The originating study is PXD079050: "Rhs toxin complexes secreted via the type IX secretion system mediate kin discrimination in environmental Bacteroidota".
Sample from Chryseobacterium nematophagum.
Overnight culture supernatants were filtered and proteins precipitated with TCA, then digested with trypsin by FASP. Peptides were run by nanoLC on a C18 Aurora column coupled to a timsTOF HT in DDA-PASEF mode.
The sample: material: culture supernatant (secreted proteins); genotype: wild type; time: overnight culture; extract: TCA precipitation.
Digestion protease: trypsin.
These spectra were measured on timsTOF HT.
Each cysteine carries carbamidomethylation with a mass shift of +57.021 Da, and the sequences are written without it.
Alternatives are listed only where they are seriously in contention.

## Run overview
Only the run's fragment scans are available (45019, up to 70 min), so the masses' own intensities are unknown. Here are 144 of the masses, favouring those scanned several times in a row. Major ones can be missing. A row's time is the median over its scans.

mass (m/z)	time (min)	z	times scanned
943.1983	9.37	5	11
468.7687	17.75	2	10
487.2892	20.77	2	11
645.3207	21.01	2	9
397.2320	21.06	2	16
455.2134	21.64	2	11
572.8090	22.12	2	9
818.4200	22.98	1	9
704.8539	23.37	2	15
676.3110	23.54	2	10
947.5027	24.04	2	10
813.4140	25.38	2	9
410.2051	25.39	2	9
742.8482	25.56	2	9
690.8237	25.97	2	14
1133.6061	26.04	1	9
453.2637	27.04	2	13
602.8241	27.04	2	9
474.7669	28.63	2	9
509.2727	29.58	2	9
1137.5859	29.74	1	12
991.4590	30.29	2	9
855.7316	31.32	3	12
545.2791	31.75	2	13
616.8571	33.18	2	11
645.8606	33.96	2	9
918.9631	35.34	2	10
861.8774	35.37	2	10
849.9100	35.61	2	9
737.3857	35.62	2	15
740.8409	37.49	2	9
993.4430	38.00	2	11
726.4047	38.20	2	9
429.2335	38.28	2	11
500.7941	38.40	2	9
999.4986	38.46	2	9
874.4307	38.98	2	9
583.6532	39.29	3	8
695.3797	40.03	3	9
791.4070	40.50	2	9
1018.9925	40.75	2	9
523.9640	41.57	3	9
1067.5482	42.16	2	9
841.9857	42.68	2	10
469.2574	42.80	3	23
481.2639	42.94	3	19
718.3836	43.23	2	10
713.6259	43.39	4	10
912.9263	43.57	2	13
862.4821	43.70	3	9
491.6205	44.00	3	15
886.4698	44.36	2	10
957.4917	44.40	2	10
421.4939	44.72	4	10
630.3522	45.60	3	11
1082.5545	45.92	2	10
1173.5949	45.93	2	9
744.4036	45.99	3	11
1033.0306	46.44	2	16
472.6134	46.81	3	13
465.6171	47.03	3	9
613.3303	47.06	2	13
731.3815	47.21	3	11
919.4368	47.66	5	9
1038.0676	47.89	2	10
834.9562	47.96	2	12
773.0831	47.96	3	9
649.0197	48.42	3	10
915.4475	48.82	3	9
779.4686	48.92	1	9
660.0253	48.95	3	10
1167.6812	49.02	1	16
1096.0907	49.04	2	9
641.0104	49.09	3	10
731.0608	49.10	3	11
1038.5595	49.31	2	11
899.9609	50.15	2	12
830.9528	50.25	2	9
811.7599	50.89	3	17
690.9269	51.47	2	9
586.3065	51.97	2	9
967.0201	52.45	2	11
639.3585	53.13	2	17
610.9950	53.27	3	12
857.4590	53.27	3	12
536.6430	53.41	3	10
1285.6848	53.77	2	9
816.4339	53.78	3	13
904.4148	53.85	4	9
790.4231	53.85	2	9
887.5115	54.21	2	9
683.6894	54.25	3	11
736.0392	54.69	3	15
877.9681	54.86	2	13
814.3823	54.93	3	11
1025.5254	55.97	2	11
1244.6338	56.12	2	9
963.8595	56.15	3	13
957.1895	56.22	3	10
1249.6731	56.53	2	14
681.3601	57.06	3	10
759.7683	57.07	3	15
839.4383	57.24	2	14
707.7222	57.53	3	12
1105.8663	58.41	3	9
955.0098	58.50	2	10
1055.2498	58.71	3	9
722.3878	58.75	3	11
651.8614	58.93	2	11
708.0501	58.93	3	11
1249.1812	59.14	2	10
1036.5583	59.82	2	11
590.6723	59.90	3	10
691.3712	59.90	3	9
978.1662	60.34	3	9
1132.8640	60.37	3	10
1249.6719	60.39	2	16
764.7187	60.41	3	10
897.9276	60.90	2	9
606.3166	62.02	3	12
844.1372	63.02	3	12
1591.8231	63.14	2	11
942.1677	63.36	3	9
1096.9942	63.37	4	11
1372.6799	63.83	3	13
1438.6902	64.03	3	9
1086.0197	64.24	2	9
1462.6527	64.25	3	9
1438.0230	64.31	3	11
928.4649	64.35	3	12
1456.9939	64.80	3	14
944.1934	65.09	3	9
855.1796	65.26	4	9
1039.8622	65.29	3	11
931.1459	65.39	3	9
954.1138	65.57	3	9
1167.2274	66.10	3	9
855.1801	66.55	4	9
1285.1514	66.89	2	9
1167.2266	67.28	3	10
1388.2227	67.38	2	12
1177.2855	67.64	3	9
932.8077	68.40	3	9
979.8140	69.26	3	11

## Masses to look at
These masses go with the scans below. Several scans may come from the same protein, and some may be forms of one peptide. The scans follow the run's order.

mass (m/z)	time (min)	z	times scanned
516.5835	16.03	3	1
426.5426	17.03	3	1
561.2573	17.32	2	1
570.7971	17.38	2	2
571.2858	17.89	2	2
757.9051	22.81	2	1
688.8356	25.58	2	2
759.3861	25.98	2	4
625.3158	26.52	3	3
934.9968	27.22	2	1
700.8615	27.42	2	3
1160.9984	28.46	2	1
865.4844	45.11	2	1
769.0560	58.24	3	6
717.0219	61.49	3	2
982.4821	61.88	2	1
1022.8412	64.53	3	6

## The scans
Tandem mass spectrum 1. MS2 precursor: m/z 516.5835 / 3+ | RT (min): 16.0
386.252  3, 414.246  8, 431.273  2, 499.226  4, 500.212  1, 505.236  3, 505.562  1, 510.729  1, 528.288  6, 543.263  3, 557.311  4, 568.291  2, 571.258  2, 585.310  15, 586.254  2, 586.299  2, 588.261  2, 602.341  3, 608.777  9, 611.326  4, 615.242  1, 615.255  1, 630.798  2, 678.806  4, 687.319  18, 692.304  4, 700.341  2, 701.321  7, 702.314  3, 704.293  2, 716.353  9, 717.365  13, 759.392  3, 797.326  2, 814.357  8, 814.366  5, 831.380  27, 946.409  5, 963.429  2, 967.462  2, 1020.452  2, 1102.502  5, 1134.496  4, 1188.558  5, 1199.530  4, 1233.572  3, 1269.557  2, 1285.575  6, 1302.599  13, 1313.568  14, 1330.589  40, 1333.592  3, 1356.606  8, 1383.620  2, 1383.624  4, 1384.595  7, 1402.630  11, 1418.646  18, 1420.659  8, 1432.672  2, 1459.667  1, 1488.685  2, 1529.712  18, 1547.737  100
Likeliest peptide: RGTVNGMDDRNNAK
Probability: 0.99
Runners-up: none in contention
Source protein: Elongation factor G (fusA, A0A3M7LG00)
Fragment ions: 602.341: y5; 717.365: y6; 963.429: y8; 1020.452: y9; 510.729: y9^2; 1134.496: y10; 1233.572: y11; 414.246: b4; 528.288: b5; 585.310: b6; 716.353: b7; 831.380: b8; 946.409: b9; 1102.502: b10; 608.777: b11^2; 1330.589: b12; 701.321: b13^2; 700.341: y6-NH3; 687.319: y13-H2O^2; 568.291: b6-NH3; 814.357: b8-NH3; 1199.530: b11-NH3; 1313.568: b12-NH3; 1383.620: b13-H2O; 1384.595: b13-NH3; 692.304: b13-H2O^2; 386.252: a4; 557.311: a6; 1302.599: a12; 1547.737: precursor

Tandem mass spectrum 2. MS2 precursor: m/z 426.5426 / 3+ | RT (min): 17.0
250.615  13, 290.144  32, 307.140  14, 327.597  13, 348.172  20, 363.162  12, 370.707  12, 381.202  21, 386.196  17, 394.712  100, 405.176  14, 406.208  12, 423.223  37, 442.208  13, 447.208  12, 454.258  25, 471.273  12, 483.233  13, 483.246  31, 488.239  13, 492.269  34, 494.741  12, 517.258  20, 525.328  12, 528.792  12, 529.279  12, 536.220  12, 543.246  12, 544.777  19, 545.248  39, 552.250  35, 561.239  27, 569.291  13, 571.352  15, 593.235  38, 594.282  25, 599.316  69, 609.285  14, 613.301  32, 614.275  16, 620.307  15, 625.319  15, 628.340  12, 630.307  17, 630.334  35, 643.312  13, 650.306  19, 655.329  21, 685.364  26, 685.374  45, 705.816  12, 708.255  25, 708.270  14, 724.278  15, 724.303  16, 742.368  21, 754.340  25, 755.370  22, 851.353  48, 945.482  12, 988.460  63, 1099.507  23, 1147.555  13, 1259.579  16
Likeliest peptide: RRGTVN[Deamidated]GMDDR
Probability: 0.99
Runners-up: none in contention
Source protein: Elongation factor G (fusA, A0A3M7LG00)
Fragment ions: 290.144: y2; 405.176: y3; 536.220: y4; 593.235: y5; 708.255: y6; 471.273: b4; 685.374: b6; 988.460: b9; 494.741: b9^2; 552.250: b10^2; 454.258: b4-NH3; 543.246: b10-H2O^2

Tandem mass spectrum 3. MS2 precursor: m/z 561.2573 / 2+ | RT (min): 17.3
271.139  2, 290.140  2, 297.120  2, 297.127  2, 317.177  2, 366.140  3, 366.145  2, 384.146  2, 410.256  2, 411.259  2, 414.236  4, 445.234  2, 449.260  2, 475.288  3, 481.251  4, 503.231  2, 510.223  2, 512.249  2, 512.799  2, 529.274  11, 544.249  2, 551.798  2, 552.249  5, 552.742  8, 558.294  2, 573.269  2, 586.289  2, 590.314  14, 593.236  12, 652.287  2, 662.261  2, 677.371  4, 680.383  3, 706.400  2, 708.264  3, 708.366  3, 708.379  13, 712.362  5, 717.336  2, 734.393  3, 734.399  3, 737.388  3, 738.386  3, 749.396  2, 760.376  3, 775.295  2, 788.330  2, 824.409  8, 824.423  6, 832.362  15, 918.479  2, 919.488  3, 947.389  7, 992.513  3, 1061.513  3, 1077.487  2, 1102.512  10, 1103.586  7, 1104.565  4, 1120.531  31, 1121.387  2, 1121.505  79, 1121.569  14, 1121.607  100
Compared with scan 2, the neutral mass is about 156.11 Da lighter. Shared peaks include that scan's y5 and y6. Shifted by that mass: that scan's b6 to 529.274 (b5 here), b9 to 832.362 (b8 here).
Likeliest peptide: RGTVN[Deamidated]GMDDR
Probability: 0.75
Runners-up: none in contention
Source protein: Elongation factor G (fusA, A0A3M7LG00), if the peptide is right
Fragment ions: 593.236: y5; 297.120: y5^2; 708.264: y6; 529.274: b5; 586.289: b6; 717.336: b7; 832.362: b8; 947.389: b9; 512.249: b5-NH3; 552.249: precursor-H2O^2; 552.742: precursor-NH3^2; 1121.505: precursor

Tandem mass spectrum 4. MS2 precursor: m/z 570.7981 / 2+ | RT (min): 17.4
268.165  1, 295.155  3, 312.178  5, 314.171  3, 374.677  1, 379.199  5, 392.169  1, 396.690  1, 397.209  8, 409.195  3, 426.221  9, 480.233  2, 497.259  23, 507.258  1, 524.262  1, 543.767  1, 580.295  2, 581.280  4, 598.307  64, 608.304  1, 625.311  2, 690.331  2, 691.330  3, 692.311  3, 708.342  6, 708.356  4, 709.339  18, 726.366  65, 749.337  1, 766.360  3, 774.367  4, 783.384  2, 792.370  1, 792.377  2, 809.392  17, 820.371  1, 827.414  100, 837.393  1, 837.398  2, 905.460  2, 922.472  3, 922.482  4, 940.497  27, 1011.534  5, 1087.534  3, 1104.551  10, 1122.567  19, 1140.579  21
Likeliest peptide: EALTQTANHR
Probability: 0.99
Runners-up: none in contention
Source protein: Elongation factor G (fusA, A0A3M7LG00)
Fragment ions: 312.178: y2; 426.221: y3; 497.259: y4; 598.307: y5; 726.366: y6; 827.414: y7; 940.497: y8; 1011.534: y9; 314.171: b3; 295.155: y2-NH3; 409.195: y3-NH3; 480.233: y4-NH3; 580.295: y5-H2O; 581.280: y5-NH3; 708.356: y6-H2O; 709.339: y6-NH3; 922.482: y8-H2O; 397.209: b4-H2O; 1140.579: precursor

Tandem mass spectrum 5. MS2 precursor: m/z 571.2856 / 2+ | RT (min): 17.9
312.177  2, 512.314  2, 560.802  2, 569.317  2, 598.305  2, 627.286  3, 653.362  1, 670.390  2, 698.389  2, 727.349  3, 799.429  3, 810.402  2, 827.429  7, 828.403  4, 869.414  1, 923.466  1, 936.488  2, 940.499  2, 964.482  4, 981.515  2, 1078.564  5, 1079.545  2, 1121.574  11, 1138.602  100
Against scan 4, the neutral mass is about 0.98 Da heavier. Recurring here: that scan's y2 and y5. Shifted by that mass: scan 4's y6 to 727.349, y7 to 828.403.
Likeliest peptide: EALTQ[Deamidated]TANHR
Probability: 0.85
Runners-up: none in contention
Source protein: Elongation factor G (fusA, A0A3M7LG00)
Fragment ions: 312.177: y2; 598.305: y5; 727.349: y6; 828.403: y7; 923.466: y8-H2O; 627.286: b6-H2O

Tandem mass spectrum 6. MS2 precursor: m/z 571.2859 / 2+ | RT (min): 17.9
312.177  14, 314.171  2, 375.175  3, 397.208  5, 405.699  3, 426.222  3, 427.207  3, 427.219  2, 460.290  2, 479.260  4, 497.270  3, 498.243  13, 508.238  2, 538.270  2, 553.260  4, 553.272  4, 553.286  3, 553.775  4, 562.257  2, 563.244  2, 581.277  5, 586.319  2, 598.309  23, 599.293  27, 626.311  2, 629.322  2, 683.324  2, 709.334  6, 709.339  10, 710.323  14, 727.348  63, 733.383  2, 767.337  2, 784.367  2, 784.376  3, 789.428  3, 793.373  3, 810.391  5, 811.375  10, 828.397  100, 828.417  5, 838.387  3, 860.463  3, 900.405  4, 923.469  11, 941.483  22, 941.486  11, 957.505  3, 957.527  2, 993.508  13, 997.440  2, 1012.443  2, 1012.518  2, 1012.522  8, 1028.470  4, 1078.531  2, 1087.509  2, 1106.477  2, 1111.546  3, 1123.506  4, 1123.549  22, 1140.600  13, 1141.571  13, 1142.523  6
Same precursor as scan 5 and at about the same time. A modification may sit on another residue here, which would move the fragments between the two sites. Shared peaks include that scan's y2, y6 and y7.
Likeliest peptide: EALTQTAN[Deamidated]HR
Probability: 0.95
Runners-up: none in contention
Source protein: Elongation factor G (fusA, A0A3M7LG00)
Fragment ions: 312.177: y2; 427.207: y3; 498.243: y4; 599.293: y5; 727.348: y6; 828.397: y7; 941.483: y8; 1012.518: y9; 314.171: b3; 581.277: y5-H2O; 709.339: y6-H2O; 710.323: y6-NH3; 810.391: y7-H2O; 811.375: y7-NH3; 405.699: y7-H2O^2; 923.469: y8-H2O; 397.208: b4-H2O; 626.311: b6-H2O

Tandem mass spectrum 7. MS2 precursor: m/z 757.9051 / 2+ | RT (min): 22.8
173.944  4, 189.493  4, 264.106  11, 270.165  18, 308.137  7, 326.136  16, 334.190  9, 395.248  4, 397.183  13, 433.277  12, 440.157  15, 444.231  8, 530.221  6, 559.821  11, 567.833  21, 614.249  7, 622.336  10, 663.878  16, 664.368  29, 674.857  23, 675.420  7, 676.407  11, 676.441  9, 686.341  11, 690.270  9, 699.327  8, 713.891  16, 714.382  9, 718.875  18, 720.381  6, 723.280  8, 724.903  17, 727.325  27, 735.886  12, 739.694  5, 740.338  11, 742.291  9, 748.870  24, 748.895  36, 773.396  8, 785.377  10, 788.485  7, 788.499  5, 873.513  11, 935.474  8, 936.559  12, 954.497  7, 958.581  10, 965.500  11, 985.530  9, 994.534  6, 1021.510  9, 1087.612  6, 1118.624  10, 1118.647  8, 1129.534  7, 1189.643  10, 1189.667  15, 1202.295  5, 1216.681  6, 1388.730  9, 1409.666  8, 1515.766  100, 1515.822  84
Likeliest peptide: STHACGILLETGKK
Probability: 0.90
Runners-up: none in contention
Source protein: GNAT family N-acetyltransferase (D1631_07600, A0A3M7TE58)
Fragment ions: 433.277: y4; 788.485: y7; 958.581: y9; 1118.624: y10; 559.821: y10^2; 1189.667: y11; 714.382: y13^2; 397.183: b4; 727.325: b7; 308.137: b3-H2O; 935.474: b9-H2O; 699.327: a7; 748.895: precursor-H2O^2

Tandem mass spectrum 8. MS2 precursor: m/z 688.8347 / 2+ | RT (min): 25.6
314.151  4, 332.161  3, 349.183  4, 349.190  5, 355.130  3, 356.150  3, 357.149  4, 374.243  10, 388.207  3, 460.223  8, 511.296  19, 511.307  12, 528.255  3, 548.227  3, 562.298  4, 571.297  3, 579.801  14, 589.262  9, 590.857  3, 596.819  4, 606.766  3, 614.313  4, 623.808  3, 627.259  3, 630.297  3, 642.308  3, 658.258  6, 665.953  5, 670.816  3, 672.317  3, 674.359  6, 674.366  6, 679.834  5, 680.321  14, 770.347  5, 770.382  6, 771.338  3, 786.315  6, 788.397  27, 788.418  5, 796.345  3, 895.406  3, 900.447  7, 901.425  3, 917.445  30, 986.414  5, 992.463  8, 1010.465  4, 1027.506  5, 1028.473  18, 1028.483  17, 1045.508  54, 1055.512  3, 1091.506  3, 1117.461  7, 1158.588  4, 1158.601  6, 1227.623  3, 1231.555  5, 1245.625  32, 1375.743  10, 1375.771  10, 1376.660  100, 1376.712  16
Likeliest peptide: MSIQENYHNIK
Probability: 0.99
Runners-up: none in contention
Source protein: a variant or close relative of Pyridoxal phosphate homeostasis protein (D1631_10320, A0A3M7TGR3)
Fragment ions: 374.243: y3; 511.296: y4; 674.359: y5; 788.397: y6; 917.445: y7; 1045.508: y8; 1158.588: y9; 579.801: y9^2; 1245.625: y10; 332.161: b3; 460.223: b4; 589.262: b5; 1117.461: b9; 1027.506: y8-H2O; 1028.483: y8-NH3; 1227.623: y10-H2O; 614.313: y10-H2O^2; 314.151: b3-H2O; 986.414: b8-NH3; 606.766: b10-H2O^2; 679.834: precursor-H2O^2; 680.321: precursor-NH3^2; 1376.660: precursor; 528.255: internal YHNI

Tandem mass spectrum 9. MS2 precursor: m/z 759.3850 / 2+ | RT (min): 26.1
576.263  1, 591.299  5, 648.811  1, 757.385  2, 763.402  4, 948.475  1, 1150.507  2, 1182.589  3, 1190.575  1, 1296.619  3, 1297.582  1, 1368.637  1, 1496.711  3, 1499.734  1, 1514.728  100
Likeliest peptide: VEVNQGQPQVEYK
Probability: 0.90
Runners-up: none in contention
Source protein: Elongation factor G (fusA, A0A3M7LG00)
Fragment ions: 763.402: y6; 948.475: y8; 1190.575: y10

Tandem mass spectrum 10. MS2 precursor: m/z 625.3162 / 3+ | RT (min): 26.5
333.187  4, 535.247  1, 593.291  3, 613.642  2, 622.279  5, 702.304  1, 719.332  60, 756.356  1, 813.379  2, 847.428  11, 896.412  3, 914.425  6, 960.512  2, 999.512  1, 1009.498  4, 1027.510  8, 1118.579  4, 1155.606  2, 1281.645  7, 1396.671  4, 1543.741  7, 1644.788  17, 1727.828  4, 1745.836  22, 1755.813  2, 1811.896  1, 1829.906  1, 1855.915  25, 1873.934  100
Likeliest peptide: no peptide assigned

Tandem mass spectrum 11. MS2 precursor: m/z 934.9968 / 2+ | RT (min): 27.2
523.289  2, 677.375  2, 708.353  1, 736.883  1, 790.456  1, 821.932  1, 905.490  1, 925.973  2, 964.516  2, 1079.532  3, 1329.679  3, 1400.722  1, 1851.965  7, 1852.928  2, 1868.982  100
Likeliest peptide: NIGIAAHIDAGKTTTTER
Probability: 0.90
Runners-up: none in contention
Source protein: Elongation factor G (fusA, A0A3M7LG00)
Fragment ions: 708.353: y6; 964.516: y9; 1079.532: y10; 1329.679: y12; 1400.722: y13; 677.375: b7; 790.456: b8; 905.490: b9; 523.289: b6-NH3; 925.973: precursor-H2O^2; 1868.982: precursor

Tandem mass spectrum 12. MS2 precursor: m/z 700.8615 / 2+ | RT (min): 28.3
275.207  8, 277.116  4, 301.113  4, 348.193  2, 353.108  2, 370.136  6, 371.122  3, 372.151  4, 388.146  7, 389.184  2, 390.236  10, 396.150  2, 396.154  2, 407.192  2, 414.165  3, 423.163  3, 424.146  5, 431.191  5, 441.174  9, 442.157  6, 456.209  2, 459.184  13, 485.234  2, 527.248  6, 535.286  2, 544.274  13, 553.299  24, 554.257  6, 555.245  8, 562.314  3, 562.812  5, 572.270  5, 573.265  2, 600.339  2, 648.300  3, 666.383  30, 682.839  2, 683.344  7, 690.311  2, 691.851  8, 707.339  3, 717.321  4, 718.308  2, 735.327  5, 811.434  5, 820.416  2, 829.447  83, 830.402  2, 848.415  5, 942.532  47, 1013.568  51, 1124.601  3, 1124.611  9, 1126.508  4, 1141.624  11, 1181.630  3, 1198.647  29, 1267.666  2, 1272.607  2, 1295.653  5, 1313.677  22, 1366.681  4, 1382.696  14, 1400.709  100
Likeliest peptide: unidentified

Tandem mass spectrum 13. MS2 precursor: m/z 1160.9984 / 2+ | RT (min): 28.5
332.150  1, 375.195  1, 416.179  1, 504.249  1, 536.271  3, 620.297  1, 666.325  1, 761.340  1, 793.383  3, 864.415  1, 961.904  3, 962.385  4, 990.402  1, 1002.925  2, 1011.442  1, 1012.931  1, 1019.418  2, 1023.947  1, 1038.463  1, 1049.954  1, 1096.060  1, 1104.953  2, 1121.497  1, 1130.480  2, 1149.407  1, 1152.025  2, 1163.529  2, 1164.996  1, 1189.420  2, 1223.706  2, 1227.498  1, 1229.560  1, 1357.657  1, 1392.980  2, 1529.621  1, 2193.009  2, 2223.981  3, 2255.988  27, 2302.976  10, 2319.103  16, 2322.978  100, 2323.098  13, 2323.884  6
Likeliest peptide: IGEVHEGAATM[Oxidation]DWM[Oxidation]EQEAER
Probability: 0.90
Runners-up: none in contention
Source protein: Elongation factor G (fusA, A0A3M7LG00)
Fragment ions: 375.195: y3; 504.249: y4; 761.340: y6; 961.904: y16^2; 793.383: b8; 864.415: b9; 1002.925: y17-NH3^2; 1163.529: b12-CH4SO

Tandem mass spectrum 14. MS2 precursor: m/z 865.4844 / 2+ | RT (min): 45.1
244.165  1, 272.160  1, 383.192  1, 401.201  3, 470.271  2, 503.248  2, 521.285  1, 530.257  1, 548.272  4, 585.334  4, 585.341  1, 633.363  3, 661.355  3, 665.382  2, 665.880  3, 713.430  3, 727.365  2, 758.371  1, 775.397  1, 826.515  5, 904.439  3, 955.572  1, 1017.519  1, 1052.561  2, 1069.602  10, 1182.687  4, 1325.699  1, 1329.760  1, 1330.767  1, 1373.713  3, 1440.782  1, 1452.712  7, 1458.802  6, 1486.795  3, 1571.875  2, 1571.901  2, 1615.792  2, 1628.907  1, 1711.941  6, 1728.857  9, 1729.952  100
Likeliest peptide: TGLEFINEIKGGNIPK
Probability: 0.99
Runners-up: none in contention
Source protein: Elongation factor G (fusA, A0A3M7LG00)
Fragment ions: 244.165: y2; 585.334: y6; 713.430: y7; 826.515: y8; 955.572: y9; 1069.602: y10; 1182.687: y11; 1329.760: y12; 665.382: y12^2; 1458.802: y13; 1571.875: y14; 1628.907: y15; 272.160: b3; 401.201: b4; 548.272: b5; 661.355: b6; 775.397: b7; 904.439: b8; 1017.519: b9; 1373.713: b13; 1486.795: b14; 1052.561: y10-NH3; 1440.782: y13-H2O; 383.192: b4-H2O; 530.257: b5-H2O; 758.371: b7-NH3; 633.363: a6; 1729.952: precursor; 665.880: y12^2 13C; 1330.767: y12 13C

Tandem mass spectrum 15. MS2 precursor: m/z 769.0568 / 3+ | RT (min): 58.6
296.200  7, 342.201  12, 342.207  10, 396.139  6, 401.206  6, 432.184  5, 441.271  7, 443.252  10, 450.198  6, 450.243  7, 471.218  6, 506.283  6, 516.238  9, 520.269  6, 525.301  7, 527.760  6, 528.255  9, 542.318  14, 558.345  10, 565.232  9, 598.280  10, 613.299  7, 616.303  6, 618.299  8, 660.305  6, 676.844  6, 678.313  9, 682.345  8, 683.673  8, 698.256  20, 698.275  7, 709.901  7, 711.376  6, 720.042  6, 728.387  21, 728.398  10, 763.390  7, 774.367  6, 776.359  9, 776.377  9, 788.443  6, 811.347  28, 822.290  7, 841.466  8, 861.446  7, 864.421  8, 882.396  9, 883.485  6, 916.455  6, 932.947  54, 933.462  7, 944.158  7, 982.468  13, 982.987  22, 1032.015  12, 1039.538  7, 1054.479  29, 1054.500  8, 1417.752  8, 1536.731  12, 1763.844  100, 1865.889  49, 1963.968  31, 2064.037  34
Likeliest peptide: LEVVTPEEYMGDIVGDLNRR
Probability: 0.90
Runners-up: none in contention
Source protein: Elongation factor G (fusA, A0A3M7LG00)
Fragment ions: 558.345: y4; 1763.844: y15; 932.947: y16^2; 1963.968: y17; 982.468: y17^2; 1032.015: y18^2; 342.201: b3; 441.271: b4; 542.318: b5; 763.390: precursor-NH3^3

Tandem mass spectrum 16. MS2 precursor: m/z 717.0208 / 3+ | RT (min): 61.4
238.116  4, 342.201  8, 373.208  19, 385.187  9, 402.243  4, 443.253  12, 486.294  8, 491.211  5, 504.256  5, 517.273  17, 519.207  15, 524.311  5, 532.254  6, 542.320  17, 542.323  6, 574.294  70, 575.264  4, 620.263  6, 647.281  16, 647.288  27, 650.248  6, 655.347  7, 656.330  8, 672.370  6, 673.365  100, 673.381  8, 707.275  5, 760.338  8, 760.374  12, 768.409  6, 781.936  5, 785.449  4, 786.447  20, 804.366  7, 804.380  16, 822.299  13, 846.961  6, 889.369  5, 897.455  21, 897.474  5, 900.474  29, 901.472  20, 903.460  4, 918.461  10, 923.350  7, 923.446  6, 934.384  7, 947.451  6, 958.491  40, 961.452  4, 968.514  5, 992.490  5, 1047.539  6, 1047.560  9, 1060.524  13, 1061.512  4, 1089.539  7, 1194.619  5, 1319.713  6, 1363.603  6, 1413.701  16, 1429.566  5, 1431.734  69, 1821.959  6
Relative to scan 15, this peptide measures about 156.11 Da lighter. The peaks in common include scan 15's b3 and b5. Moved by the same mass: scan 15's y4 to 402.243 (y3 here).
Likeliest peptide: LEVVTPEEYMGDIVGDLNR
Probability: 0.99
Runners-up: none in contention
Source protein: Elongation factor G (fusA, A0A3M7LG00)
Fragment ions: 402.243: y3; 517.273: y4; 574.294: y5; 673.365: y6; 786.447: y7; 901.472: y8; 958.491: y9; 1089.539: y10; 804.366: y14^2; 342.201: b3; 542.320: b5; 768.409: b7; 897.455: b8; 1060.524: b9; 1363.603: b12; 655.347: y6-H2O; 656.330: y6-NH3; 524.311: b5-H2O; 519.207: internal PEEY; 650.248: internal PEEYM

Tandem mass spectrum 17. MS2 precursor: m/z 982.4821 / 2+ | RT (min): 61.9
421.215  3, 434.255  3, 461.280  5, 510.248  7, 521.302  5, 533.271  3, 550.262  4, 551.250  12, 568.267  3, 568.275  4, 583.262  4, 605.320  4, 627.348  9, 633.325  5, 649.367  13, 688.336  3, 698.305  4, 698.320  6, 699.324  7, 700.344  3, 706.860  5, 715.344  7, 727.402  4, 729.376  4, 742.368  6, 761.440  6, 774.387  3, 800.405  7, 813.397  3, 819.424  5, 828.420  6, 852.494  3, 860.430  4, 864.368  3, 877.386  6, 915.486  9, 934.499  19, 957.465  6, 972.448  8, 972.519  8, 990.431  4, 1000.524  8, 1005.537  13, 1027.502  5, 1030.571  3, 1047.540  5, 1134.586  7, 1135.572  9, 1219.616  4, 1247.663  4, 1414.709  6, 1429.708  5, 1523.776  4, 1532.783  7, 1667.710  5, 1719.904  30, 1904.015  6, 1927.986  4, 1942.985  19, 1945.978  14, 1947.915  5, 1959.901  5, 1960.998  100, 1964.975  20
Likeliest peptide: Q[Deamidated]NPVEFIEAGDIGAAVGFK with an M+1 precursor
Probability: 0.60
Runners-up: QN[Deamidated]PVEFIEAGDIGAAVGFK with an M+1 precursor - 0.25
Source protein: Elongation factor G (fusA, A0A3M7LG00)
Fragment ions (top candidate): 649.367: y7; 934.499: y10; 1005.537: y11; 1134.586: y12; 1247.663: y13; 1523.776: y15; 1719.904: y17; 551.250: b5-H2O; 698.320: b6-H2O; 699.324: b6-H2O 13C

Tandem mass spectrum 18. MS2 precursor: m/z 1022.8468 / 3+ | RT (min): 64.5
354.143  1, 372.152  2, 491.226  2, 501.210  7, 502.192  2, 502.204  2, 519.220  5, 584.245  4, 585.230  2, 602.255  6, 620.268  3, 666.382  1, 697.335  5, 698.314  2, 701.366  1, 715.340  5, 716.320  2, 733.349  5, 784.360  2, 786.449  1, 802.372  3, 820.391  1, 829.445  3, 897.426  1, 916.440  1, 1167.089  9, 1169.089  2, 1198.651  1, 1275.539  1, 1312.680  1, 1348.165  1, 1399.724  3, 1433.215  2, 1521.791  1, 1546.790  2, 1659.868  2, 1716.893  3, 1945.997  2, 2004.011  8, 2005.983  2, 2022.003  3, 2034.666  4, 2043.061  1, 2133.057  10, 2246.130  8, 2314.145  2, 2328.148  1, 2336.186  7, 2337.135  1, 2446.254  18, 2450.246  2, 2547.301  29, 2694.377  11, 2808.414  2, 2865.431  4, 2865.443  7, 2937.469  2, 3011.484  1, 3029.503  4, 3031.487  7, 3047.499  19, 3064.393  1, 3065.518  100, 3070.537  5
Likeliest peptide: unassigned
Some peaks fit a peptide that may have been co-isolated: EAGNFTISLEGTEGLFSNGQAIYLYDKK [z=3] - 372.152: b4; 519.220: b5; 620.268: b6; 666.382: y5; 733.349: b7; 829.445: y6; 1198.651: y10; 1399.724: y12; 1546.790: y13; 1659.868: y14; 1716.893: y15; 2004.011: y18; 2133.057: y19; 2246.130: y20; 2446.254: y22; 2547.301: y23; 2694.377: y24; 2808.414: y25; 2865.431: y26

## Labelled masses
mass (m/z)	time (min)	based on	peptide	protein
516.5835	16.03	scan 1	RGTVNGMDDRNNAK	fusA
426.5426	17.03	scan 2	RRGTVN[Deamidated]GMDDR	fusA
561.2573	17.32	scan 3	RGTVN[Deamidated]GMDDR (uncertain)	fusA, if the peptide is right
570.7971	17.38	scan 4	EALTQTANHR	fusA
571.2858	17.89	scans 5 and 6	EALTQTAN[Deamidated]HR	fusA
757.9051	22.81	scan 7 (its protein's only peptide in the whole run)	STHACGILLETGKK	GNAT family N-acetyltransferase (A0A3M7TE58) (rests on one peptide)
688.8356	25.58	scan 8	MSIQENYHNIK	a variant or close relative of Pyridoxal phosphate homeostasis protein (A0A3M7TGR3)
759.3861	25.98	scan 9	VEVNQGQPQVEYK	fusA
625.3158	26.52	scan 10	unlabelled	-
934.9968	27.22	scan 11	NIGIAAHIDAGKTTTTER	fusA
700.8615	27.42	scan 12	unlabelled	-
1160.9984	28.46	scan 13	IGEVHEGAATM[Oxidation]DWM[Oxidation]EQEAER	fusA
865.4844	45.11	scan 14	TGLEFINEIKGGNIPK	fusA
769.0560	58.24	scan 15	LEVVTPEEYMGDIVGDLNRR	fusA
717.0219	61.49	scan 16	LEVVTPEEYMGDIVGDLNR	fusA
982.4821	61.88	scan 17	Q[Deamidated]NPVEFIEAGDIGAAVGFK with an M+1 precursor (uncertain)	fusA
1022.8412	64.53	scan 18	unlabelled	-

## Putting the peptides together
- Scans 1, 2, 4, 5, 6, 9, 11, 13, 14, 15, 16 and 17: 10 peptides of Elongation factor G (fusA, A0A3M7LG00). These scans cover residues 10-27, 38-57, 375-393, 483-505, 533-548 and 620-653 of its 705 residues. Scan 3 may belong here too.